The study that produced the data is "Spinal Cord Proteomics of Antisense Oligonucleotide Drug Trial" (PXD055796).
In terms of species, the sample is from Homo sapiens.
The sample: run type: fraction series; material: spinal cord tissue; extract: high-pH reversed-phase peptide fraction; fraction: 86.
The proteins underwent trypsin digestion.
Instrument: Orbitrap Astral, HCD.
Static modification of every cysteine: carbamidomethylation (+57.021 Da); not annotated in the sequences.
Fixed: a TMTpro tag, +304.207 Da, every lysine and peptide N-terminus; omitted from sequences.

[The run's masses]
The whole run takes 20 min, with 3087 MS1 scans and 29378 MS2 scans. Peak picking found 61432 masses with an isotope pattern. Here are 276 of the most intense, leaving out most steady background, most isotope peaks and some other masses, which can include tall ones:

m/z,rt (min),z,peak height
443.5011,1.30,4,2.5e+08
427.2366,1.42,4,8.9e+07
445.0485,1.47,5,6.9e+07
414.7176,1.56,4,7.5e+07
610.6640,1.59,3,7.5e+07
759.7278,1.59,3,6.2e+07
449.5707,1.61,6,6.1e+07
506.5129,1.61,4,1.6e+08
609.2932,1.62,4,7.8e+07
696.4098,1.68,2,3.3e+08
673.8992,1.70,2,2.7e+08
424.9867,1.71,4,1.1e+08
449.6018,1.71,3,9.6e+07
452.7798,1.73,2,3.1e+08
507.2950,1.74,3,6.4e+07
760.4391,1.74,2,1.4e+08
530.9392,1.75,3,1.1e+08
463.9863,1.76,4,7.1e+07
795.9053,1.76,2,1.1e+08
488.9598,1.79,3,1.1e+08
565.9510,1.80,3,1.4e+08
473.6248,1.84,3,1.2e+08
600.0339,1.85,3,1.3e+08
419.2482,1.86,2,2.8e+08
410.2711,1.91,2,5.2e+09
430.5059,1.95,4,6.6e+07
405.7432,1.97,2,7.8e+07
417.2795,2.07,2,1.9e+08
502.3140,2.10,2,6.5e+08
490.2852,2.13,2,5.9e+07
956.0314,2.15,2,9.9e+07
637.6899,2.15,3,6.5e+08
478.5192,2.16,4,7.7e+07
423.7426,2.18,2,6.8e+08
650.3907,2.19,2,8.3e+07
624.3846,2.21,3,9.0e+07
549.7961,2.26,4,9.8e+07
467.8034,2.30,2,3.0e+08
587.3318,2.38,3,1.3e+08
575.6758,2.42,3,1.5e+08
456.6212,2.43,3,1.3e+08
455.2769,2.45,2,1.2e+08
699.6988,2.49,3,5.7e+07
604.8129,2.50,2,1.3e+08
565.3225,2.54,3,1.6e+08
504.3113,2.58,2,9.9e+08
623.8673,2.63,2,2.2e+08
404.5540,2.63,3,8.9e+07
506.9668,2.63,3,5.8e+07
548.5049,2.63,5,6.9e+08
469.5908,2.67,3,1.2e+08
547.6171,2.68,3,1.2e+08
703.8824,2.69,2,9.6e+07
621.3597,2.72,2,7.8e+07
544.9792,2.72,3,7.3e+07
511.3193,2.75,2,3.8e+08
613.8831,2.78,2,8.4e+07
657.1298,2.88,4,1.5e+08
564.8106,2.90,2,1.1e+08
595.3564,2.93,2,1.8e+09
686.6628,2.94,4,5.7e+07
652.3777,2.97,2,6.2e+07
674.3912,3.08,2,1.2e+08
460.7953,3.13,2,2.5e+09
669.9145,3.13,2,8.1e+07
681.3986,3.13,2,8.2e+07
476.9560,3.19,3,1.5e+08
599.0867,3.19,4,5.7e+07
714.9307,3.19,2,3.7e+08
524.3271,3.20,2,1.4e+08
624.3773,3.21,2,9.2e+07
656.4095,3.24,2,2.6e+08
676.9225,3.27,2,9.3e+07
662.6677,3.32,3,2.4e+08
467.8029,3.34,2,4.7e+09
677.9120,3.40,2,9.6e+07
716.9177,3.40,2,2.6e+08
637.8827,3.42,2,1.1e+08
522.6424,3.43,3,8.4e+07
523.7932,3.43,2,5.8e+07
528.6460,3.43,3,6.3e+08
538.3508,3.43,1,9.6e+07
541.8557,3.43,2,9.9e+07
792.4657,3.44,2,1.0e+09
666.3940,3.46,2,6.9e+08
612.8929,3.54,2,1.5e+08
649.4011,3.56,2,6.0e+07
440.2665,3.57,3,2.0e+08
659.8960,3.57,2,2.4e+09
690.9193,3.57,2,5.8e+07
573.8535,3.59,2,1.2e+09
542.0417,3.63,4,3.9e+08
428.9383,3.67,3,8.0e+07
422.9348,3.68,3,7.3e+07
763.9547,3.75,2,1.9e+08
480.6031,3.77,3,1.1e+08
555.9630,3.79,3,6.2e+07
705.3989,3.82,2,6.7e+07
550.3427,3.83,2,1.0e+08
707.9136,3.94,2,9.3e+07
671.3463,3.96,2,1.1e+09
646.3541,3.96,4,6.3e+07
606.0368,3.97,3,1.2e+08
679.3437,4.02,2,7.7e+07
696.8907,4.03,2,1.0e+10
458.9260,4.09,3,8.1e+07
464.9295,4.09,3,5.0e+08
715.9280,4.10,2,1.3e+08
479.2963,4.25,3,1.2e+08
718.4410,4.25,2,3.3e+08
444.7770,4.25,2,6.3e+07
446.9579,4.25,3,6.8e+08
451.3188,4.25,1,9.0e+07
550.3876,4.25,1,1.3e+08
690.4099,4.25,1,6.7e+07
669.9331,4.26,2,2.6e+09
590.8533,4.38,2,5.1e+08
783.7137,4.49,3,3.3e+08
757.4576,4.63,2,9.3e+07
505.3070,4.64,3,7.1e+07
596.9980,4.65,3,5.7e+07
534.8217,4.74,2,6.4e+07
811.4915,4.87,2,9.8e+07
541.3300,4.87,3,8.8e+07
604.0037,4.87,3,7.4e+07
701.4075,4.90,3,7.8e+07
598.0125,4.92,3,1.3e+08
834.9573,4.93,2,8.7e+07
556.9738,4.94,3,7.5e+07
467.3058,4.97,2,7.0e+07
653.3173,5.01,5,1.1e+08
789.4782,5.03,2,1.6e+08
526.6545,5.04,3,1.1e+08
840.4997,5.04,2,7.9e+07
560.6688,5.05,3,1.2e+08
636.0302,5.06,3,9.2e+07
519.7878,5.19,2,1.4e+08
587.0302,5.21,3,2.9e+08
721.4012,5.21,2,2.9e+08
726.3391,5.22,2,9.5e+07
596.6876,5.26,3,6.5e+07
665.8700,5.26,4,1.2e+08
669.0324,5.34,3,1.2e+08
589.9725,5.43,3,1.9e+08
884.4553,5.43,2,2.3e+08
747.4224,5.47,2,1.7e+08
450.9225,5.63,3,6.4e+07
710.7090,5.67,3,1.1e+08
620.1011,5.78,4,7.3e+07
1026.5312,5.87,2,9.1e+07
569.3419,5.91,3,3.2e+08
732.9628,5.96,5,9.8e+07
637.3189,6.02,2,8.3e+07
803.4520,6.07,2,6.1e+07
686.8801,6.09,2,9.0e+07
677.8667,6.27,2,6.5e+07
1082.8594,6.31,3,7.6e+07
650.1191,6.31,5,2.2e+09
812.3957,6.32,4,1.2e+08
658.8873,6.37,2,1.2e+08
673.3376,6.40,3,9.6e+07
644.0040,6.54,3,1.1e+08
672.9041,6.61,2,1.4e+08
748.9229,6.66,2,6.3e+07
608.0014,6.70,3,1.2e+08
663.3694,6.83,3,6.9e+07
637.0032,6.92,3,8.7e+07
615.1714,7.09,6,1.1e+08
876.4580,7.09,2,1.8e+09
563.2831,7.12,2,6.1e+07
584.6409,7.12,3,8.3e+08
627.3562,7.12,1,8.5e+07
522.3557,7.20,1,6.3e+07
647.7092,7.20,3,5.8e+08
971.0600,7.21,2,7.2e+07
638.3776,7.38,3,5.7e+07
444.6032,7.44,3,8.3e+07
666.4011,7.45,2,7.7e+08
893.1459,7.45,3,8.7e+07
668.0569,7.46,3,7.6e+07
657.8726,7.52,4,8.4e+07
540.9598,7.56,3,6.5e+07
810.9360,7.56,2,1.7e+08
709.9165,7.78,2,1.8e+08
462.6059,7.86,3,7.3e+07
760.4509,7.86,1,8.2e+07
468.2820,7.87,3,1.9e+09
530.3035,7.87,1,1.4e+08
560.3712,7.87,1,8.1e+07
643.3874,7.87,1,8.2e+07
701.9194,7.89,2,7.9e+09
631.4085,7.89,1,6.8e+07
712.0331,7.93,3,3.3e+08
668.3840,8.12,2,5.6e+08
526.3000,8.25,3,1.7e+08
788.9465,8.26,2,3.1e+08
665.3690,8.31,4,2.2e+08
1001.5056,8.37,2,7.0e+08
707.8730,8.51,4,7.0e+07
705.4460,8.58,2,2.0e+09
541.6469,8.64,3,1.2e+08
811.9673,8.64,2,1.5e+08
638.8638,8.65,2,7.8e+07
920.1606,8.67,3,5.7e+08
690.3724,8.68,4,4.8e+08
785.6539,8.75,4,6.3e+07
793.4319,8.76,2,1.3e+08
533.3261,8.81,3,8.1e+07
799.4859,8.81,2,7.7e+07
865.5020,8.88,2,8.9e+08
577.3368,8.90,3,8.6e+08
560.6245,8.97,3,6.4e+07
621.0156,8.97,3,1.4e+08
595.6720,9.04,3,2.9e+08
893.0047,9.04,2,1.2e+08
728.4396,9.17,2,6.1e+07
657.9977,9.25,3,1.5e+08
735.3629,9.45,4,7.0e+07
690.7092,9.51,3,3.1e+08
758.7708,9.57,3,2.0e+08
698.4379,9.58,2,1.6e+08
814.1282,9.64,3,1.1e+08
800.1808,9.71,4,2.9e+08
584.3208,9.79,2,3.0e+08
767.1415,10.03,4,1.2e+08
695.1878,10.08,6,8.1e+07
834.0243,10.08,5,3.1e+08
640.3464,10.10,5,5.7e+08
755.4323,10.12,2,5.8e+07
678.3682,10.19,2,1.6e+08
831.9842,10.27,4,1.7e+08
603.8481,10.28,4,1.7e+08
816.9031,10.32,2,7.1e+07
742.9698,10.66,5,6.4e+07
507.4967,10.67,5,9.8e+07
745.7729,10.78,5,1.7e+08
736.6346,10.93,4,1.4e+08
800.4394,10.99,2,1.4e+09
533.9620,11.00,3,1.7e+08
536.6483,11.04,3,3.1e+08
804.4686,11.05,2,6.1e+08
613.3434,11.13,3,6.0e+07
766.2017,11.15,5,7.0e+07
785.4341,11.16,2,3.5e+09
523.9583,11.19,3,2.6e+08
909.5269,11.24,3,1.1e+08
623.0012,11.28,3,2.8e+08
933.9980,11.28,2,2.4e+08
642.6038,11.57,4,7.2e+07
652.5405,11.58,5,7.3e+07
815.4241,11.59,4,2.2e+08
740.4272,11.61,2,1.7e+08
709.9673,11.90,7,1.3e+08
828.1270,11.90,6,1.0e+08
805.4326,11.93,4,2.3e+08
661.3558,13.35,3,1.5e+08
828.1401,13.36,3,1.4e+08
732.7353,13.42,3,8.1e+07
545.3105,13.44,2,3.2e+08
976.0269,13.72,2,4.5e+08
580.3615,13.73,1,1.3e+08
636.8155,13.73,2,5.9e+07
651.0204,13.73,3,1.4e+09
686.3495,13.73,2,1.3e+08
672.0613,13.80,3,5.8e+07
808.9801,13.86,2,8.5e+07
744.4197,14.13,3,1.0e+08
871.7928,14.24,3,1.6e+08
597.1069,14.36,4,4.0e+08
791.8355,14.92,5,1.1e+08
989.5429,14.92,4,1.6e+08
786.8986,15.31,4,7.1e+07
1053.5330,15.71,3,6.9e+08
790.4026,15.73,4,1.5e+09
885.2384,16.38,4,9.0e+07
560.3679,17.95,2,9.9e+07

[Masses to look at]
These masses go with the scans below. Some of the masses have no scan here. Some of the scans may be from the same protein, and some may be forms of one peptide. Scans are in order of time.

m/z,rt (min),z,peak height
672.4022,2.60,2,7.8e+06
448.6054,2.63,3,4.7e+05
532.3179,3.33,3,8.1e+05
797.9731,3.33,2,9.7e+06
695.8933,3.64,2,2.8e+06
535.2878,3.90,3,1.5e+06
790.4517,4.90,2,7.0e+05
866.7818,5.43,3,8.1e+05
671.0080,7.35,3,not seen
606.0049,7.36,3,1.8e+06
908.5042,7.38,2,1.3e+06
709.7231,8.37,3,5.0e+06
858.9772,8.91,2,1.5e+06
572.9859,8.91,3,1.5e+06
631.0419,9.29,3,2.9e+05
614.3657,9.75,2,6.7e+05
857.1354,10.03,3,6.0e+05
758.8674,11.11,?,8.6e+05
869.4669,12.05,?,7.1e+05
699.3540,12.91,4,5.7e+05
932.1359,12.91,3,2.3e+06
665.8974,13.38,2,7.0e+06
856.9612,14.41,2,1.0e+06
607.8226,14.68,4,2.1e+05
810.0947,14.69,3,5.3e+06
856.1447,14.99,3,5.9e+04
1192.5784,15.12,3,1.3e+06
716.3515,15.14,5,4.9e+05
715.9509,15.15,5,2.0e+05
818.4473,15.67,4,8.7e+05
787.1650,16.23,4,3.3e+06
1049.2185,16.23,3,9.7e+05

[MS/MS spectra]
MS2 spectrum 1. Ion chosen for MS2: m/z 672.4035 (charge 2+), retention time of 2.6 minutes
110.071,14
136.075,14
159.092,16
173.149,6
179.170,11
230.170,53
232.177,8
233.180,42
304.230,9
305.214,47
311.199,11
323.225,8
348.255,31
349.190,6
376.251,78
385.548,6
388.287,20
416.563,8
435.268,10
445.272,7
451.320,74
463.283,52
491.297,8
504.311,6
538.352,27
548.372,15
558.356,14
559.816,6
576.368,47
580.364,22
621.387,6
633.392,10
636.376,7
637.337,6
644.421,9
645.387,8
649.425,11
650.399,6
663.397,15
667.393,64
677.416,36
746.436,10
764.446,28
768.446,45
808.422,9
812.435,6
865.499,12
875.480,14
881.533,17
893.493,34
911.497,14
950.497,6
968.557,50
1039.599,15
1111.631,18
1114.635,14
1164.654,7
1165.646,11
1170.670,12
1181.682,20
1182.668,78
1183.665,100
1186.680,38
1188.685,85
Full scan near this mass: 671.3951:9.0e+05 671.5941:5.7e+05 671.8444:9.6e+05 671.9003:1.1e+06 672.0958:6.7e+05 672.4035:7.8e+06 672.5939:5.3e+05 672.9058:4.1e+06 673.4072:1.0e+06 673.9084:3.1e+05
Labelled peaks: 305.214 is cleaved tag; 348.255 is a1; 376.251 is b1; 445.272 is b2-H2O; 451.320 is y1; 463.283 is b2; 548.372 is a3; 558.356 is b3-H2O; 576.368 is b3; 580.364 is y2; 649.425 is a4; 663.397 is prec-H2O^2; 667.393 is y3; 677.416 is b4; 746.436 is b5-H2O; 764.446 is b5; 768.446 is y4; 865.499 is a6; 875.480 is b6-H2O; 881.533 is y5; 893.493 is b6; 968.557 is y6
Rank 1: ASLTSEK, 99%

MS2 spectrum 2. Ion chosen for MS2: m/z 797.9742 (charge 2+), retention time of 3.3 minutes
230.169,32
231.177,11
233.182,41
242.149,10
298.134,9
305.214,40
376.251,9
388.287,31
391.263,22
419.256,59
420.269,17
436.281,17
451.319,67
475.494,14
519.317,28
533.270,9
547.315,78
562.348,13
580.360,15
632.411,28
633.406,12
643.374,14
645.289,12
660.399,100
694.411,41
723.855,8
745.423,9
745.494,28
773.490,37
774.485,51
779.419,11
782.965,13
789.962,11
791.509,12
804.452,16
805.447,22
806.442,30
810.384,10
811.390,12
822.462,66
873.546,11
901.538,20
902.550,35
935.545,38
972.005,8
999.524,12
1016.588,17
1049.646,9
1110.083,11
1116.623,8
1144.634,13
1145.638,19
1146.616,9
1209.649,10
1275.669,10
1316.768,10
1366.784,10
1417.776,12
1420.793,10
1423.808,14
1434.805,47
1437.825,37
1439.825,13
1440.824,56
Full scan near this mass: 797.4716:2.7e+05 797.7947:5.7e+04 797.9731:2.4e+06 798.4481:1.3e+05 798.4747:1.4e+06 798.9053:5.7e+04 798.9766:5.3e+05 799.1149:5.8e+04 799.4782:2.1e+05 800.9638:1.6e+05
Labelled peaks: 242.149 is QI internal; 305.214 is cleaved tag; 391.263 is a1; 419.256 is b1; 451.319 is y1; 519.317 is a2; 547.315 is b2; 562.348 is y2-H2O; 580.360 is y2; 643.374 is b3-NH3; 660.399 is b3; 804.452 is y4-H2O; 822.462 is y4; 873.546 is a5; 901.538 is b5; 935.545 is y5; 1144.634 is b7
Rank 1: NQILQNEK, 99%

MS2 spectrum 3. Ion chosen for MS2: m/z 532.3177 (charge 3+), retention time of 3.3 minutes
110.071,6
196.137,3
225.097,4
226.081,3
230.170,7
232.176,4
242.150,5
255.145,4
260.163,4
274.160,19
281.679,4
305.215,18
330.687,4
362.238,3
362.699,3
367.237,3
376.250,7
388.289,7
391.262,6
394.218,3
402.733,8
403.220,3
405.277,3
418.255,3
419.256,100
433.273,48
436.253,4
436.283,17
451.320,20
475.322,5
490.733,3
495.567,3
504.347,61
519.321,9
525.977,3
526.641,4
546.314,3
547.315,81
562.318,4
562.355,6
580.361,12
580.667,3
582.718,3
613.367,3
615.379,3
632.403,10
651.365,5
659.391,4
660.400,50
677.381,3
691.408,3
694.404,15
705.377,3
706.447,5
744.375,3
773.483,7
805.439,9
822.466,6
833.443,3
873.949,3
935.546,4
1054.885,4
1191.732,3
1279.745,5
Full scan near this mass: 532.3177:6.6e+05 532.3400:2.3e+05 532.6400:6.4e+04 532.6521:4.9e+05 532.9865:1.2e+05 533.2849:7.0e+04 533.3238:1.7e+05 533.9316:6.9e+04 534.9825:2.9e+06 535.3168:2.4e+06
The same neutral mass as scan 2, at another charge and at about the same time. Shared peaks include scan 2's b1, b2, b3, y1, y2, y4 and y5.
Labelled peaks: 242.150 is QI internal; 281.679 is y2-H2O^2; 305.215 is cleaved tag; 391.262 is a1; 402.733 is y4-H2O^2; 403.220 is y4-NH3^2; 419.256 is b1; 451.320 is y1; 519.321 is a2; 526.641 is prec-NH3^3; 547.315 is b2; 562.355 is y2-H2O; 580.361 is y2; 632.403 is a3; 660.400 is b3; 677.381 is y3-NH3; 694.404 is y3; 773.483 is b4; 805.439 is y4-NH3; 822.466 is y4; 935.546 is y5
Rank 1: NQILQNEK, 99%

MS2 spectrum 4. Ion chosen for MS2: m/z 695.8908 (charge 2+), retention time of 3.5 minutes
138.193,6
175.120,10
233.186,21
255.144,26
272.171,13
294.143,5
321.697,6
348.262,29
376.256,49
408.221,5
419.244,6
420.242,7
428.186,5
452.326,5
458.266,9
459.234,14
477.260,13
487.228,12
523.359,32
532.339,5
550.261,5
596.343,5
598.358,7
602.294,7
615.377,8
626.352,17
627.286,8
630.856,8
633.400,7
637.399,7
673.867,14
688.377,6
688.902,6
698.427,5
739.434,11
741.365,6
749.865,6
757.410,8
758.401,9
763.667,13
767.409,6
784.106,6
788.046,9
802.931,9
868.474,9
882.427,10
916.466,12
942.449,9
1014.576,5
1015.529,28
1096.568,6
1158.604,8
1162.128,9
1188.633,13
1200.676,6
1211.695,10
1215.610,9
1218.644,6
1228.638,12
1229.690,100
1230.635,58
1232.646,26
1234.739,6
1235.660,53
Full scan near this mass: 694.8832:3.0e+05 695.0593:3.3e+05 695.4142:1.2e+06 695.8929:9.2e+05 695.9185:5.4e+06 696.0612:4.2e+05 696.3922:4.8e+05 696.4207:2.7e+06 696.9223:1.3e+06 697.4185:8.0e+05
Labelled peaks: 175.120 is y1; 255.144 is y2-NH3; 272.171 is y2; 348.262 is a1; 376.256 is b1; 419.244 is y3; 459.234 is y4-NH3; 532.339 is b3; 615.377 is b4-H2O; 633.400 is b4; 741.365 is y8-NH3; 758.401 is y8; 916.466 is y10; 1015.529 is y11
Rank 1: AVGTPAGGGFPR, 99%

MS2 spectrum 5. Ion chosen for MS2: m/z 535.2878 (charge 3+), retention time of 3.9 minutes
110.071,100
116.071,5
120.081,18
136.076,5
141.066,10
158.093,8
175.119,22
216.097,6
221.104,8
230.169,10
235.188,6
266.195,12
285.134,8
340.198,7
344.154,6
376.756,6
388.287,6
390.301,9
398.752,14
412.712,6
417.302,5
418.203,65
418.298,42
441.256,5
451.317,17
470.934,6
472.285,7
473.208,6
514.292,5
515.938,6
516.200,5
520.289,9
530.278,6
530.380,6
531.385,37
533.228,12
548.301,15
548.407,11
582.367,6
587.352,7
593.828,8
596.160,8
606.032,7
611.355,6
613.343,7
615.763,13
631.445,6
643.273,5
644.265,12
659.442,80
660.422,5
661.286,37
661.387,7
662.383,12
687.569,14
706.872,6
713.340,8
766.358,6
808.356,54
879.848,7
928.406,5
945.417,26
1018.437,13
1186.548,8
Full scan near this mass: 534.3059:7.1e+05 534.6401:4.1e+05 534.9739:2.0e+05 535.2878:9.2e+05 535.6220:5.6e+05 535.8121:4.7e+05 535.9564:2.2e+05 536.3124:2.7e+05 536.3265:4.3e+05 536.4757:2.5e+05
Labelled peaks: 110.071 is immonium H; 120.081 is immonium F; 158.093 is y1-NH3; 175.119 is y1; 285.134 is HF internal; 344.154 is y3-NH3; 390.301 is a1; 398.752 is b4^2; 418.203 is y4; 418.298 is b1; 472.285 is b5^2; 473.208 is y8^2; 516.200 is y5-NH3; 531.385 is b2; 533.228 is y5; 593.828 is b7^2; 613.343 is b8-H2O^2; 631.445 is a3; 643.273 is y6-H2O; 644.265 is y6-NH3; 659.442 is b3; 661.286 is y6; 808.356 is y7; 945.417 is y8; 1186.548 is y10
Rank 1: LLQHFQDGGER, 99%

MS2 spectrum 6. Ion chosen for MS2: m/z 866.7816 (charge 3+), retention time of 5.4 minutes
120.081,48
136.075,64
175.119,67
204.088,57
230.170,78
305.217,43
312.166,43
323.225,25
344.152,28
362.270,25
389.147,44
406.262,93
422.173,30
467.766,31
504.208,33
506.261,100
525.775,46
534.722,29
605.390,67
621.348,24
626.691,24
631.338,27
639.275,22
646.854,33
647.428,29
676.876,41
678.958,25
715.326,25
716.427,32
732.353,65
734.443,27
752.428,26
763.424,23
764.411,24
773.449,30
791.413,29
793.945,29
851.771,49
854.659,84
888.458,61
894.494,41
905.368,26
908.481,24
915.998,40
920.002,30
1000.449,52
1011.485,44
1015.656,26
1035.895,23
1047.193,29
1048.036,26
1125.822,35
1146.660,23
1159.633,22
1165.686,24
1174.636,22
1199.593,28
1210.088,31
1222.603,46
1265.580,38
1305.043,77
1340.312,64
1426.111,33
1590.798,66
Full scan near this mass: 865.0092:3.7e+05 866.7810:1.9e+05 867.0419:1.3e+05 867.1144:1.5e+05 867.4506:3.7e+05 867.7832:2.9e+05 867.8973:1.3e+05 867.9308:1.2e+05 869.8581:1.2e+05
Labelled peaks: 120.081 is immonium F; 136.075 is immonium Y; 175.119 is y1; 305.217 is cleaved tag; 406.262 is b1; 504.208 is PGDFS internal; 506.261 is y4; 646.854 is y8^2; 715.326 is y6-NH3; 732.353 is y6; 1011.485 is y14-NH3^2; 1146.660 is y7-H2O
Rank 1: TPGDFSYAYQKPEETTR, 90%

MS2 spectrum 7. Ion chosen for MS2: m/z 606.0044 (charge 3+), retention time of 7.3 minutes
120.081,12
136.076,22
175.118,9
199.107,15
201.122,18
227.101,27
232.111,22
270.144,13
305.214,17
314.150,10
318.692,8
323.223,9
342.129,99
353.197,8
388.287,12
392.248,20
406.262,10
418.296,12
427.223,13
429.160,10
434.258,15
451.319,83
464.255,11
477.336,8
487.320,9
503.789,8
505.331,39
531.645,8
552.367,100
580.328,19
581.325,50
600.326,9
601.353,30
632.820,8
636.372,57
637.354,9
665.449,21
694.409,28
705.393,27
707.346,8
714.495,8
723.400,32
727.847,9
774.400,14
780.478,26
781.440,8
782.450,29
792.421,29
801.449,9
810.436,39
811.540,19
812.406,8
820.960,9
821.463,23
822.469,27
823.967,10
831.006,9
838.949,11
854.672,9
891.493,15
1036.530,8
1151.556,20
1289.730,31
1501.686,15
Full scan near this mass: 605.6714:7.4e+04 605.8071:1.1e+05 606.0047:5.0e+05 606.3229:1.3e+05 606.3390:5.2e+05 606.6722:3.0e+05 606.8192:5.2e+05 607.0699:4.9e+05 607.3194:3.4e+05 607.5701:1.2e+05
Labelled peaks: 199.107 is PE-CO internal; 227.101 is PE internal; 305.214 is cleaved tag; 342.129 is PED internal; 392.248 is b1; 429.160 is SPED internal; 451.319 is y1; 477.336 is a2; 487.320 is b2-H2O; 503.789 is y6^2; 505.331 is b2; 552.367 is y2; 600.326 is prec-NH3^3; 636.372 is b3; 665.449 is y3; 705.393 is b4-H2O; 723.400 is b4; 780.478 is y4; 792.421 is b5-H2O; 810.436 is b5; 1036.530 is b7; 1151.556 is b8
Rank 1: SLMSSPEDLTK, 99%

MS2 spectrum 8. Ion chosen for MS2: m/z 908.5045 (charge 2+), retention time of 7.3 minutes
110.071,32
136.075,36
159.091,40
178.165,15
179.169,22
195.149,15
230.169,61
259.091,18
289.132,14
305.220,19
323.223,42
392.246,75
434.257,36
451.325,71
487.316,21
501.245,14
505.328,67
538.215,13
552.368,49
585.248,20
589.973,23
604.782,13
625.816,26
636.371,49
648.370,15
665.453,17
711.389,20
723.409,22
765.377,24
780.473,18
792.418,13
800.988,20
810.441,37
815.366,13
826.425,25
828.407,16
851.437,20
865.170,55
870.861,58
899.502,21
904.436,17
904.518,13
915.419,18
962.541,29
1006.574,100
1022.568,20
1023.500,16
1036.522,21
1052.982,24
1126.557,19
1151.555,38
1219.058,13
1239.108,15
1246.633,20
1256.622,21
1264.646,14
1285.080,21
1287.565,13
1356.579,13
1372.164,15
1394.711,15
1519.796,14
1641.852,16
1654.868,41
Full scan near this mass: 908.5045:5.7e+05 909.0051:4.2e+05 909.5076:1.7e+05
Same neutral mass as scan 7, in a different charge state and at about the same time. Shared peaks include scan 7's b4, b5, b7, b8, y1, y2, y3 and y4.
Labelled peaks: 392.246 is b1; 451.325 is y1; 487.316 is b2-H2O; 505.328 is b2; 552.368 is y2; 636.371 is b3; 665.453 is y3; 723.409 is b4; 780.473 is y4; 792.418 is b5-H2O; 810.441 is b5; 899.502 is prec-H2O^2; 1006.574 is y6; 1036.522 is b7; 1151.555 is b8; 1246.633 is b9-H2O; 1264.646 is b9
Rank 1: SLMSSPEDLTK, 99%

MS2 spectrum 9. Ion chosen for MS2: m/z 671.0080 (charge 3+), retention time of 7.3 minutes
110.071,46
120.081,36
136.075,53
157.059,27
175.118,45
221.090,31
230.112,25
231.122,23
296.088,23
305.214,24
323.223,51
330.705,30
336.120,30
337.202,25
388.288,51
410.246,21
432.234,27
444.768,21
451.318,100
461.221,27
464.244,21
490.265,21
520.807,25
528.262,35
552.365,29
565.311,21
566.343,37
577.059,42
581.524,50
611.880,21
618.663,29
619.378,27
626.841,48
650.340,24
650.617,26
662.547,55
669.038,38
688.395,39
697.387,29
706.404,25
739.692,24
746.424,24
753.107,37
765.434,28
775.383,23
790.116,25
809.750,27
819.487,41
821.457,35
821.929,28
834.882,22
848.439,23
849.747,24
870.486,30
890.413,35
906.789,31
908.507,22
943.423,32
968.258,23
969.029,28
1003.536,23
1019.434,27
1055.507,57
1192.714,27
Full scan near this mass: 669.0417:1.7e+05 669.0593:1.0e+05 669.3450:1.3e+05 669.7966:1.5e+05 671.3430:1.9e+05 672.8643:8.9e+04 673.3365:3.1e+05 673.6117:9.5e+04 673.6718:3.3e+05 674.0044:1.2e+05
Labelled peaks: 136.075 is immonium Y; 305.214 is cleaved tag; 451.318 is y1; 566.343 is y2; 619.378 is b3; 688.395 is b4-H2O; 697.387 is y3; 706.404 is b4; 819.487 is b5
Rank 1: SLNSLCYGDMDK, 99%

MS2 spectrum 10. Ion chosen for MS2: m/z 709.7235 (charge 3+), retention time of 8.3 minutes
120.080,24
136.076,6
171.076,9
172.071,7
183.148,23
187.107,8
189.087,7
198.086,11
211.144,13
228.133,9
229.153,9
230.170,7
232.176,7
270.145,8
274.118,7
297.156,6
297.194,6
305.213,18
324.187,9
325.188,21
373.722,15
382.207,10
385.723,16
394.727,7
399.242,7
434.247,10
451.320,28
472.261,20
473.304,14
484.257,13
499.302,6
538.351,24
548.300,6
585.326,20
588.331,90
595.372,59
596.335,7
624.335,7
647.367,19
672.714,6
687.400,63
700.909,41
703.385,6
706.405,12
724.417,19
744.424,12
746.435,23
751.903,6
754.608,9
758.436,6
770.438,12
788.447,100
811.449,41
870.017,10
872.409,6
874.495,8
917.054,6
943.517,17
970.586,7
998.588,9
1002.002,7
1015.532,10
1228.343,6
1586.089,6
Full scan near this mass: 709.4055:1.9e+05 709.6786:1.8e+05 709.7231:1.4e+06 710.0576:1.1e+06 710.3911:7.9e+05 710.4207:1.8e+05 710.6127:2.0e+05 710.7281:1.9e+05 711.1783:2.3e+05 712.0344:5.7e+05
Labelled peaks: 120.080 is immonium F; 172.071 is NG internal; 183.148 is PL-CO internal; 211.144 is PL internal; 228.133 is LN internal; 305.213 is cleaved tag; 325.188 is PLN internal; 382.207 is PLNG internal; 451.320 is y1; 473.304 is b2; 538.351 is y2; 588.331 is b3; 595.372 is y3; 687.400 is b4; 706.405 is y4-H2O; 724.417 is y4; 770.438 is b5-H2O; 788.447 is b5; 811.449 is y5; 970.586 is a7; 998.588 is b7; 1015.532 is y7
Rank 1: PADVTPLNGFSEGSK, 99%

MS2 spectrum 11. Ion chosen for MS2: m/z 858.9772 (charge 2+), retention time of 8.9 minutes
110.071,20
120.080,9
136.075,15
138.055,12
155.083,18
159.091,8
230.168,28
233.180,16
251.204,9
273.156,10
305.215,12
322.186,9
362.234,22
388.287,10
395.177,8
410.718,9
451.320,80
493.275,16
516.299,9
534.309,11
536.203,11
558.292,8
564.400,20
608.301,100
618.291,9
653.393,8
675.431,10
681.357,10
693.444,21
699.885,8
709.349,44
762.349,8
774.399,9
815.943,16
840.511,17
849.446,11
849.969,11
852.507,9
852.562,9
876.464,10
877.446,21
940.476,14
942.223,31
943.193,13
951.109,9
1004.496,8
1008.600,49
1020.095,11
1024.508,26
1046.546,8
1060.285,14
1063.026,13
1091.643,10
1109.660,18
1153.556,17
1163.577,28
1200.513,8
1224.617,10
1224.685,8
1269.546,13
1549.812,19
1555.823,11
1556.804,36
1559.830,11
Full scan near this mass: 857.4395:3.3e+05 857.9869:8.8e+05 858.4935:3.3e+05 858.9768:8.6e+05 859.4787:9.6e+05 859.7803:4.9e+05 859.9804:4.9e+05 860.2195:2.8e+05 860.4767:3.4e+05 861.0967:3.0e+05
Labelled peaks: 120.080 is immonium F; 305.215 is cleaved tag; 362.234 is b1; 451.320 is y1; 493.275 is b2; 558.292 is PAFEL internal; 564.400 is y2; 608.301 is b3; 675.431 is y3-H2O; 681.357 is a4; 693.444 is y3; 709.349 is b4; 840.511 is y4; 849.446 is a6; 849.969 is prec-H2O^2; 877.446 is b6; 1008.600 is y6; 1024.508 is b7; 1091.643 is y7-H2O; 1109.660 is y7; 1153.556 is b8; 1224.685 is y8
Rank 1: GMDTPAFELK, 99%

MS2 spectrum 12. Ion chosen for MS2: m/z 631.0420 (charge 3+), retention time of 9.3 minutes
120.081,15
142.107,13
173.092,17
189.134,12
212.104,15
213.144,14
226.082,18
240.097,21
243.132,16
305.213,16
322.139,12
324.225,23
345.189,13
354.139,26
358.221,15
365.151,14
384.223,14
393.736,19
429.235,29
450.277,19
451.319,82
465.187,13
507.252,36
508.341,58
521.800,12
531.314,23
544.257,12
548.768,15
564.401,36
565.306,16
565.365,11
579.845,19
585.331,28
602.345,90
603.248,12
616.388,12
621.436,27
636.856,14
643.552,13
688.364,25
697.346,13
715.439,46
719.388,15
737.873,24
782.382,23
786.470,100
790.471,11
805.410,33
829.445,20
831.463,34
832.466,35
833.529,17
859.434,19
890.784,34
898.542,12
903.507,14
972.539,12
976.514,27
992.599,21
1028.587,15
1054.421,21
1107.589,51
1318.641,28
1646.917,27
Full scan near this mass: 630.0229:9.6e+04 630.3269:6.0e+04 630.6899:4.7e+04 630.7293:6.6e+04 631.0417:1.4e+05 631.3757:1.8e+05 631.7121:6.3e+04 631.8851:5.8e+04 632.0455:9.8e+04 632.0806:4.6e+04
Labelled peaks: 305.213 is cleaved tag; 451.319 is y1; 508.341 is y2; 531.314 is b2; 579.845 is y8-H2O^2; 602.345 is b3; 621.436 is y3; 715.439 is b4; 786.470 is b5; 1028.587 is b7
Rank 1: PEALAIEQNLGK, 99%

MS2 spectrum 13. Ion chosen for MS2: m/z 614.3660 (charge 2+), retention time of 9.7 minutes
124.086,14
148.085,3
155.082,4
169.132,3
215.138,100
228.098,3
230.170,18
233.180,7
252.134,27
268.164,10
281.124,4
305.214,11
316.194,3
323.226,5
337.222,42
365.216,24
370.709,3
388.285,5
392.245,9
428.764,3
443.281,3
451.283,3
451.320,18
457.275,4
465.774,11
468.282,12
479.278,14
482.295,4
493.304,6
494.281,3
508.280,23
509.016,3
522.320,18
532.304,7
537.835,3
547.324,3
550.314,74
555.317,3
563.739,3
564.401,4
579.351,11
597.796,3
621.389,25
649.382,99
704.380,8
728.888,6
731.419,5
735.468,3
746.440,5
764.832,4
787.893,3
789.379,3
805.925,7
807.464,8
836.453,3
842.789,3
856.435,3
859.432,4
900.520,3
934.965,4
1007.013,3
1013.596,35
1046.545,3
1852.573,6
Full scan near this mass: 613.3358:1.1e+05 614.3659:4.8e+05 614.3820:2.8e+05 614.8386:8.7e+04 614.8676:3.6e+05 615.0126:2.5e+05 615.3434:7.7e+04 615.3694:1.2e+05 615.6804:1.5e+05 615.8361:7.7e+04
Labelled peaks: 155.082 is PG internal; 215.138 is y2; 252.134 is PPG internal; 268.164 is AVP internal; 305.214 is cleaved tag; 365.216 is AVPP internal; 392.245 is b1; 451.283 is a2; 479.278 is b2; 482.295 is y5; 522.320 is a3; 532.304 is b3-H2O; 550.314 is b3; 579.351 is y6; 621.389 is a4; 649.382 is b4; 746.440 is b5; 900.520 is b7; 1013.596 is b8
Rank 1: SSAVPPGLPV, 99%

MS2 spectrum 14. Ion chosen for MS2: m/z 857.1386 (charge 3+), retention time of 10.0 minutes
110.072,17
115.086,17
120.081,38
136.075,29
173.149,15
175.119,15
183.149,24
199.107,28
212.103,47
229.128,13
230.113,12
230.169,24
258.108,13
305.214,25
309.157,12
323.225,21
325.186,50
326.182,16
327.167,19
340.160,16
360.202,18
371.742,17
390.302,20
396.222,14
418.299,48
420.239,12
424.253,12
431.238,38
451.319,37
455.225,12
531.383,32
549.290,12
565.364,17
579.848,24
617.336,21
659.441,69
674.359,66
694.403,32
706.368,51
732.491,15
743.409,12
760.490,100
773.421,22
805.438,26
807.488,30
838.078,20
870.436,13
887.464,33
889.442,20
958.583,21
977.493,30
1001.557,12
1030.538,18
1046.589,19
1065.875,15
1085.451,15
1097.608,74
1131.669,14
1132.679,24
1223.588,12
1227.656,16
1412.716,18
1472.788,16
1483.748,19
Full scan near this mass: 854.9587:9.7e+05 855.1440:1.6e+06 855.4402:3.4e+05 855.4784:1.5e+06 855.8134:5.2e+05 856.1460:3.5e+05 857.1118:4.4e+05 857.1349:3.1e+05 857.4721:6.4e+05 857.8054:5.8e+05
Labelled peaks: 175.119 is y1; 258.108 is AGE internal; 305.214 is cleaved tag; 309.157 is QTP-H2O internal; 325.186 is PLN internal; 327.167 is QTP internal; 360.202 is y4; 390.302 is a1; 418.299 is b1; 424.253 is PLNV internal; 431.238 is y5; 455.225 is PTQAG internal; 531.383 is b2; 617.336 is y7; 659.441 is b3; 674.359 is y8; 732.491 is a4; 760.490 is b4; 773.421 is y9; 870.436 is y10-NH3; 887.464 is y10; 958.583 is b6; 1097.608 is y12; 1412.716 is y15; 1472.788 is b11; 1483.748 is y16
Rank 1: LLQTPTQAGEEPLNVGSVAAGGR, 90%

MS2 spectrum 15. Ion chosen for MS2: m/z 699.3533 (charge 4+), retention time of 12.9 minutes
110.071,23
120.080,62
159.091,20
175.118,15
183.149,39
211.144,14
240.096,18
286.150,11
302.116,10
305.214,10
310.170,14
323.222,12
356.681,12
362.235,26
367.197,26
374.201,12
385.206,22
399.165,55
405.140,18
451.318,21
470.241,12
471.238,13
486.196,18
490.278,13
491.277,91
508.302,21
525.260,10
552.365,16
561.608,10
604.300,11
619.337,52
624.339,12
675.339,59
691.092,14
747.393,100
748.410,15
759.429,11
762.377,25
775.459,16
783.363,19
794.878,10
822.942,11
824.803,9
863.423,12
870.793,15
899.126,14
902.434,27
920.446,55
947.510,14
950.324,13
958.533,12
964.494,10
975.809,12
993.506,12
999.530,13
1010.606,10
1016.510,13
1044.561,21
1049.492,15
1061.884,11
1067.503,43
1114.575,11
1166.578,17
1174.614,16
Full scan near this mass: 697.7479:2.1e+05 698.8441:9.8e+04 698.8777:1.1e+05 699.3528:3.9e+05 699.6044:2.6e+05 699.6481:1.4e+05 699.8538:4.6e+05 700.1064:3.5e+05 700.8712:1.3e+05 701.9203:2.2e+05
Labelled peaks: 120.080 is immonium F; 159.091 is immonium W; 175.118 is y1; 183.149 is PI-CO internal; 211.144 is PI internal; 286.150 is y2-NH3; 305.214 is cleaved tag; 362.235 is b1; 385.206 is PISS internal; 399.165 is PWD internal; 486.196 is SPWD internal; 491.277 is b2; 525.260 is y10-H2O^2; 619.337 is b3; 675.339 is y6; 747.393 is b4; 762.377 is y7; 863.423 is y8; 902.434 is y9-H2O; 920.446 is y9; 1044.561 is b7; 1049.492 is y10-H2O; 1067.503 is y10; 1114.575 is b8-NH3; 1166.578 is y11
Rank 1: GEQQPISSPWDVVFGTSGSEVQR, 99%

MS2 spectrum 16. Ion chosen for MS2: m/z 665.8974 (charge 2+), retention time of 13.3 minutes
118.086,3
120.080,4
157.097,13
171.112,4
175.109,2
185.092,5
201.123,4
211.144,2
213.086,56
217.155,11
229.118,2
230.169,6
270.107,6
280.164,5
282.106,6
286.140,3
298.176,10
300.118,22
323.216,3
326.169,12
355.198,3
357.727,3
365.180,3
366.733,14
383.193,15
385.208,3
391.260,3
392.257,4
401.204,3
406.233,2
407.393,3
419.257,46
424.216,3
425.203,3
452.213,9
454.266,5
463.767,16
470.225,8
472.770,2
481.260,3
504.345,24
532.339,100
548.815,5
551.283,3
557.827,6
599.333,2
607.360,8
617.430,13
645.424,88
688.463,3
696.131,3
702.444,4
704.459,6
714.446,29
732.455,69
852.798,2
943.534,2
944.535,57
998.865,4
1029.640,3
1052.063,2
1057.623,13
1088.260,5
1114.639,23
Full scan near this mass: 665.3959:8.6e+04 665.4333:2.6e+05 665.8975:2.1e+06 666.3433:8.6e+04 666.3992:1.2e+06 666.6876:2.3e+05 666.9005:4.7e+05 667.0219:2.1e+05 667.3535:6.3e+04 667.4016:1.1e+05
Labelled peaks: 118.086 is y1; 157.097 is GV internal; 171.112 is LG internal; 185.092 is SP internal; 201.123 is IS internal; 213.086 is PD internal; 217.155 is y2; 229.118 is DL internal; 280.164 is ISP-H2O internal; 282.106 is SPD-H2O internal; 286.140 is DLG internal; 298.176 is ISP internal; 300.118 is SPD internal; 326.169 is PDL internal; 383.193 is PDLG internal; 385.208 is DLGV internal; 391.260 is a1; 419.257 is b1; 504.345 is a2; 532.339 is b2; 599.333 is y6; 617.430 is a3; 645.424 is b3; 704.459 is a4; 714.446 is b4-H2O; 732.455 is b4; 944.535 is b6; 1057.623 is b7; 1114.639 is b8
Rank 1: NLISPDLGVV, 99%

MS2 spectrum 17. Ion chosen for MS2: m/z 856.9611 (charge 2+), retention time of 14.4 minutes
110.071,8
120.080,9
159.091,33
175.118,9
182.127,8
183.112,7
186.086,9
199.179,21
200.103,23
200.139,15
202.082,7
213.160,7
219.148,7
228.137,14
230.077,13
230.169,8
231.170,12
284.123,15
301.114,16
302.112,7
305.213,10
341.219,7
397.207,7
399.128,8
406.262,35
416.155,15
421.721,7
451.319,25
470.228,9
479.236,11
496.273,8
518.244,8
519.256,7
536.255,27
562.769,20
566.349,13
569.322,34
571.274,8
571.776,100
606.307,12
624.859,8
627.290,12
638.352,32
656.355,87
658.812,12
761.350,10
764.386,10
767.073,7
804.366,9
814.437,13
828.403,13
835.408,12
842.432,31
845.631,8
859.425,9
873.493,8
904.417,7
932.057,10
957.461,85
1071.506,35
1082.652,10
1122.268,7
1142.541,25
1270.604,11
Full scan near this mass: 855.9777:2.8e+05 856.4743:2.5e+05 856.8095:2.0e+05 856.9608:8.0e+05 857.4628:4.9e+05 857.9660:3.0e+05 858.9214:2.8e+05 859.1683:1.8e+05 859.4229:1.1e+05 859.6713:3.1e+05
Labelled peaks: 159.091 is immonium W; 213.160 is y2-H2O; 231.170 is y2; 301.114 is DNA internal; 305.213 is cleaved tag; 341.219 is QVI internal; 406.262 is b1; 416.155 is WDN internal; 569.322 is b2; 638.352 is b3-H2O; 656.355 is b3; 814.437 is a4; 842.432 is b4; 957.461 is b5; 1071.506 is b6; 1142.541 is b7; 1270.604 is b8
Rank 1: TYSWDNAQVILV, 50%; or TYSWDNAQVLLV, 50%
The I/L forms fit the peaks equally well.

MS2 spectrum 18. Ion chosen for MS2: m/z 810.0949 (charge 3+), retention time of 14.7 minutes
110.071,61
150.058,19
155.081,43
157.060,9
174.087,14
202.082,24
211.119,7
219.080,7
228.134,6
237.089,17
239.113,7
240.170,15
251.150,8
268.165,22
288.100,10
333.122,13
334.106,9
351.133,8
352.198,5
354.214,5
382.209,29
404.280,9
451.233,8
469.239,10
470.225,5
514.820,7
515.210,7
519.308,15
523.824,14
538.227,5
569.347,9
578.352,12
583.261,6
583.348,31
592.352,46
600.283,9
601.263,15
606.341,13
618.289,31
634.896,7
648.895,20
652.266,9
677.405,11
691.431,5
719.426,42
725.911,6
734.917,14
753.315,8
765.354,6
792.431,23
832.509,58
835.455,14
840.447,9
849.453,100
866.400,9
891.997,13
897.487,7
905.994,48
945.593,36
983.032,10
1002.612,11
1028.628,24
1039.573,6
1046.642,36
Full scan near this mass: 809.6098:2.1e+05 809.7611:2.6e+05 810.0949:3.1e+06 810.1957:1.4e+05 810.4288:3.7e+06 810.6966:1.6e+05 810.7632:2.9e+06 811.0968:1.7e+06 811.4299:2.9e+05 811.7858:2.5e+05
Labelled peaks: 110.071 is immonium H; 150.058 is y1; 155.081 is PG internal; 174.087 is NS-CO internal; 202.082 is NS internal; 211.119 is TH-CO internal; 219.080 is y2-H2O; 228.134 is NL internal; 237.089 is y2; 239.113 is TH internal; 251.150 is HI internal; 268.165 is LPG internal; 333.122 is y3-H2O; 334.106 is y3-NH3; 351.133 is y3; 352.198 is LTH internal; 382.209 is NLPG internal; 404.280 is b1; 469.239 is PGINS internal; 519.308 is b2; 583.348 is b8-H2O^2; 592.352 is b8^2; 600.283 is y6-H2O; 601.263 is y6-NH3; 606.341 is b3; 618.289 is y6; 648.895 is b9^2; 677.405 is b10^2; 691.431 is a4; 719.426 is b4; 725.911 is b11-H2O^2; 734.917 is b11^2; 792.431 is b12^2; 832.509 is b5; 840.447 is b13-H2O^2; 849.453 is b13^2; 897.487 is b14-NH3^2; 905.994 is b14^2; 945.593 is b6; 983.032 is b16^2; 1028.628 is b7-H2O; 1039.573 is b17^2; 1046.642 is b7
Rank 1: VDSILLTHIGDDNLPGINSM, 99%

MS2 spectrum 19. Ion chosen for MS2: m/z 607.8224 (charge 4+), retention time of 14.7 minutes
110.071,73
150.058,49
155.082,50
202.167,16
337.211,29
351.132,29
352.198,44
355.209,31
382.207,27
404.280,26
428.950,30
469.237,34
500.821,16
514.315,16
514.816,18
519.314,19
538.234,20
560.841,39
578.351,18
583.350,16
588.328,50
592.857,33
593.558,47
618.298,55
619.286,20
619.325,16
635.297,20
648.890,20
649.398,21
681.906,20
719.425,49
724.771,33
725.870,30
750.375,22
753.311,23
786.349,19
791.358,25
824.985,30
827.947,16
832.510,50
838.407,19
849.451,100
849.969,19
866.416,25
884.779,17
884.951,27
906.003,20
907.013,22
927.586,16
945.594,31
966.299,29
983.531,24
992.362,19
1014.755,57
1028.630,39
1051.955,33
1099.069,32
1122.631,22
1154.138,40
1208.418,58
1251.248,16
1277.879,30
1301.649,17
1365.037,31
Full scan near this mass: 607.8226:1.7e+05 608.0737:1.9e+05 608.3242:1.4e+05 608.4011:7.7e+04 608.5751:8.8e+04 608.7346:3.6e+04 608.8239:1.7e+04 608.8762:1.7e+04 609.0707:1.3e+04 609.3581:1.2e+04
Same neutral mass as scan 18, in a different charge state and at about the same time. The peaks in common include scan 18's b5, b6, b9^2, b13^2, b14^2, y1, y3 and y6.
Labelled peaks: 110.071 is immonium H; 150.058 is y1; 351.132 is y3; 352.198 is LTH internal; 382.207 is NLPG internal; 404.280 is b1; 469.237 is PGINS internal; 519.314 is b2; 578.351 is a3; 583.350 is b8-H2O^2; 588.328 is b3-H2O; 618.298 is y6; 648.890 is b9^2; 719.425 is b4; 832.510 is b5; 849.451 is b13^2; 906.003 is b14^2; 927.586 is b6-H2O; 945.594 is b6; 1028.630 is b7-H2O
Rank 1: VDSILLTHIGDDNLPGINSM, 99%

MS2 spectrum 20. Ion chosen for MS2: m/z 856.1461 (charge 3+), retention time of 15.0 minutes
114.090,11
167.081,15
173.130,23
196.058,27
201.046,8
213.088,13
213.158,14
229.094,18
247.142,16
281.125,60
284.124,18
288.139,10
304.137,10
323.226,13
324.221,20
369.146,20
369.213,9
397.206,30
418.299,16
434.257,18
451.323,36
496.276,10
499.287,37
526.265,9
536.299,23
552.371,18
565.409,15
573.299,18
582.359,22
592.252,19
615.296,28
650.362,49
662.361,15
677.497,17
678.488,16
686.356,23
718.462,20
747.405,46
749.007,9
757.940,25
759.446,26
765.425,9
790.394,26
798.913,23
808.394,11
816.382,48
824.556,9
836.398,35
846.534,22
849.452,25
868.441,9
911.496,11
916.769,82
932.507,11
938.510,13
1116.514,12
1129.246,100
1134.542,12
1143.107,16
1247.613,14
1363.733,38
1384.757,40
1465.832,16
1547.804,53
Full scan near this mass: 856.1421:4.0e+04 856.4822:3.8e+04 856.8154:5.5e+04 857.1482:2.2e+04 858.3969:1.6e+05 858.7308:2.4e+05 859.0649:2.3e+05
Labelled peaks: 434.257 is b1; 451.323 is y1; 677.497 is y3; 824.556 is y4; 836.398 is b5; 1116.514 is b8-H2O; 1134.542 is b8; 1247.613 is b9
Rank 1: EGDETPNSIPADIVFIIK, 80%

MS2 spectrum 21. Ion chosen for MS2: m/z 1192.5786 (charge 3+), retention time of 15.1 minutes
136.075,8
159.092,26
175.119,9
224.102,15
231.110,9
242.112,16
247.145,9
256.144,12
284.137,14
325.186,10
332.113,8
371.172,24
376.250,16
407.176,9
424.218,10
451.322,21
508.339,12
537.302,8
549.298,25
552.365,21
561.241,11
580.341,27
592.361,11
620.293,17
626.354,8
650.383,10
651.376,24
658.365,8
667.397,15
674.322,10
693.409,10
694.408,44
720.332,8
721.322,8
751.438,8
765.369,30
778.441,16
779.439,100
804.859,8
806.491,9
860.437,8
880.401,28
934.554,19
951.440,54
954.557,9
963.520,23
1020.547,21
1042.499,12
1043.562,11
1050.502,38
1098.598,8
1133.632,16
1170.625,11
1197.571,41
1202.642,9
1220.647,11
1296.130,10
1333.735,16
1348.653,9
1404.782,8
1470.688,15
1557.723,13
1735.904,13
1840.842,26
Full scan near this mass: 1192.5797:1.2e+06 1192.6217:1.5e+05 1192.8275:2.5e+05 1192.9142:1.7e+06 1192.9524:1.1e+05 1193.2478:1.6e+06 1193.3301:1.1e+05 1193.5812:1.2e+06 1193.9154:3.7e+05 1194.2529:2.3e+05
Labelled peaks: 159.092 is immonium W; 175.119 is y1; 224.102 is PSG-H2O internal; 242.112 is PSG internal; 247.145 is FV internal; 256.144 is PW-CO internal; 284.137 is PW internal; 371.172 is PWS internal; 376.250 is b1; 549.298 is y5; 580.341 is b3; 651.376 is b4; 751.438 is a5; 765.369 is y7; 779.439 is b5; 880.401 is y8; 951.440 is y9; 963.520 is b7; 1020.547 is b8; 1050.502 is y10; 1133.632 is b9; 1197.571 is y11; 1202.642 is b10-H2O; 1220.647 is b10; 1333.735 is b11; 1404.782 is b12; 1470.688 is y13; 1557.723 is y14; 1735.904 is b15; 1840.842 is y16
Rank 1: AGFAQPSGLSLASEDPWSCLFVADSESSTVR, 99%
Probably co-isolated: SSLTIQFVEGQFVDSYDPTIENTFTK (3+), giving 451.322 is y1; 552.365 is y2; 592.361 is b3; 693.409 is b4; 806.491 is b5; 934.554 is b6; 1043.562 is y6

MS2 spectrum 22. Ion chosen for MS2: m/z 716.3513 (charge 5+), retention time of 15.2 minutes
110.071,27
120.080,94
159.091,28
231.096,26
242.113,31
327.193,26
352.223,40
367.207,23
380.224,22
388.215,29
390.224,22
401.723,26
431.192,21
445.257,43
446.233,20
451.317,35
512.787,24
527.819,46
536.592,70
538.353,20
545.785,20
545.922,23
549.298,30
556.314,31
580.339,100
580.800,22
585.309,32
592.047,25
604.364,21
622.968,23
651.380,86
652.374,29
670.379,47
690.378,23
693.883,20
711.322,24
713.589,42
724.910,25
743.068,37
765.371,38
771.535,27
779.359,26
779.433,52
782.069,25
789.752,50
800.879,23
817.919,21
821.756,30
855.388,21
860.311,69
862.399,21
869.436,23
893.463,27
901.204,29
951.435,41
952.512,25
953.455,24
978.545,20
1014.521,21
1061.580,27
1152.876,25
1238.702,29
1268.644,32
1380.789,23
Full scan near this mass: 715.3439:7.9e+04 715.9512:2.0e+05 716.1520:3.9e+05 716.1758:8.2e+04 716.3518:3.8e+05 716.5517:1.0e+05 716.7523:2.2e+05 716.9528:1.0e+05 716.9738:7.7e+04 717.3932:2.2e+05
Labelled peaks: 120.080 is immonium F; 159.091 is immonium W; 242.113 is PSG internal; 549.298 is y5; 580.339 is b3; 651.380 is b4; 765.371 is y7; 779.359 is y14^2; 779.433 is b5; 951.435 is y9
Rank 1: AGFAQPSGLSLASEDPWSCLFVADSESSTVR with an M+2 precursor, 60%

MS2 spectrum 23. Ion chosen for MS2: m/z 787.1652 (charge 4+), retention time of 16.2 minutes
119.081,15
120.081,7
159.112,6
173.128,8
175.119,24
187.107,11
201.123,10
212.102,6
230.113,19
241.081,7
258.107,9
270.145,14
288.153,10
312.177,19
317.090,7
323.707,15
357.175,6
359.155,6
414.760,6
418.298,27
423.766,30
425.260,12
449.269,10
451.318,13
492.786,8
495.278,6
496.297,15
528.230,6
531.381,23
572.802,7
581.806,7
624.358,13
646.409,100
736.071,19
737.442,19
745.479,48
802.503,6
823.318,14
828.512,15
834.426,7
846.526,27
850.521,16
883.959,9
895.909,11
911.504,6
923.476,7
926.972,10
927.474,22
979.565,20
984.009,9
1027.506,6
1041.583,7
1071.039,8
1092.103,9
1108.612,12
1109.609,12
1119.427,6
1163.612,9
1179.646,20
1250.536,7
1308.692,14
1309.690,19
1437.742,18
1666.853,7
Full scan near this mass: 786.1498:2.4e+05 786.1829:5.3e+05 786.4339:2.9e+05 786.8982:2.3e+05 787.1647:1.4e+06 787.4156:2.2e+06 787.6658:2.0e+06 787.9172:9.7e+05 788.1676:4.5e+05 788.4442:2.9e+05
Labelled peaks: 159.112 is SV-CO internal; 173.128 is VT-CO internal; 175.119 is y1; 187.107 is SV internal; 201.123 is VT internal; 212.102 is TQ-H2O internal; 230.113 is TQ internal; 258.107 is QE internal; 270.145 is SSL-H2O internal; 288.153 is SSL internal; 312.177 is y2; 359.155 is TQE internal; 418.298 is b1; 425.260 is y3; 496.297 is y4; 531.381 is b2; 581.806 is y10-NH3^2; 624.358 is y5; 646.409 is b3; 737.442 is y6; 745.479 is b4; 828.512 is b5-H2O; 846.526 is b5; 850.521 is y7; 926.972 is y16^2; 979.565 is y8; 1108.612 is y9; 1109.609 is y9+i; 1179.646 is y10; 1308.692 is y11; 1309.690 is y11+i; 1437.742 is y12; 1666.853 is y14
Rank 1: LLDVTCSSLSVTQEEAEELLQALHR, 99%

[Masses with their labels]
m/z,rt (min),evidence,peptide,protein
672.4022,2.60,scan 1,ASLTSEK,MAP1B
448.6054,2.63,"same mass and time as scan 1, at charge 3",ASLTSEK,MAP1B
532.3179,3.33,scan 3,NQILQNEK,MYH10
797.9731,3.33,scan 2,NQILQNEK,MYH10
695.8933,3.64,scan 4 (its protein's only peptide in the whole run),AVGTPAGGGFPR,ZFP36L1 (rests on one peptide)
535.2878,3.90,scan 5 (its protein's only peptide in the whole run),LLQHFQDGGER,OXLD1 (rests on one peptide)
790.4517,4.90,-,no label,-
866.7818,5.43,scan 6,TPGDFSYAYQKPEETTR,MAP1B
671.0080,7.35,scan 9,SLNSLCYGDMDK,CPNE3
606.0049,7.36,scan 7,SLMSSPEDLTK,MAP1B
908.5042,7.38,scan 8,SLMSSPEDLTK,MAP1B
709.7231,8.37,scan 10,PADVTPLNGFSEGSK,MAP1B
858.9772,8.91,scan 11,GMDTPAFELK,HARS2
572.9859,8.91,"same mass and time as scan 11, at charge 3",GMDTPAFELK,HARS2
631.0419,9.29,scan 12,PEALAIEQNLGK,MAP1B
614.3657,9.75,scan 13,SSAVPPGLPV,MAP1B
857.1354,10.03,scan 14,LLQTPTQAGEEPLNVGSVAAGGR,HARS2
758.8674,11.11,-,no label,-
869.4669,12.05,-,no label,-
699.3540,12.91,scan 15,GEQQPISSPWDVVFGTSGSEVQR,NHLRC2
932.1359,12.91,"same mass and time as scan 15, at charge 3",GEQQPISSPWDVVFGTSGSEVQR,NHLRC2
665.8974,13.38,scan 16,NLISPDLGVV,MAP1B
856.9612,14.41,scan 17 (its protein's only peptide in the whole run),TYSWDNAQVILV (I or L uncertain),RAB3B (or a close relative) (rests on one peptide)
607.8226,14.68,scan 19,VDSILLTHIGDDNLPGINSM,MAP1B
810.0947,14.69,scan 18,VDSILLTHIGDDNLPGINSM,MAP1B
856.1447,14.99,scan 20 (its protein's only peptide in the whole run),EGDETPNSIPADIVFIIK (uncertain),"DNAJB4, if the peptide is right (rests on one peptide)"
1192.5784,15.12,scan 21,AGFAQPSGLSLASEDPWSCLFVADSESSTVR,NHLRC2
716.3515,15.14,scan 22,AGFAQPSGLSLASEDPWSCLFVADSESSTVR with an M+2 precursor (uncertain),"NHLRC2, if the peptide is right"
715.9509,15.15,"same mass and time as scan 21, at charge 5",AGFAQPSGLSLASEDPWSCLFVADSESSTVR,NHLRC2
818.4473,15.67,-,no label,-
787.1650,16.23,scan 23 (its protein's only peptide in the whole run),LLDVTCSSLSVTQEEAEELLQALHR,COMMD9 (rests on one peptide)
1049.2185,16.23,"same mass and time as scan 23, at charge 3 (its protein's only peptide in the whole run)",LLDVTCSSLSVTQEEAEELLQALHR,COMMD9 (rests on one peptide)

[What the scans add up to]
- Scans 1, 6, 7, 8, 10, 12, 13, 16, 18 and 19: 8 peptides of Microtubule-associated protein 1B (MAP1B, P46821). These scans cover residues 304-323, 348-357, 828-838, 1177-1191, 1763-1769, 1864-1880, 2222-2233 and 2347-2356 of its 2468 residues.
- Scans 11 and 14: 2 peptides of Histidine--tRNA ligase, mitochondrial (HARS2, P49590). These scans cover residues 92-101 and 341-363 of its 506 residues.
- Scans 15 and 21: 2 peptides of NHL repeat-containing protein 2 (NHLRC2, Q8NBF2). These scans cover residues 330-352 and 407-437 of its 726 residues. Scan 22 may belong here too.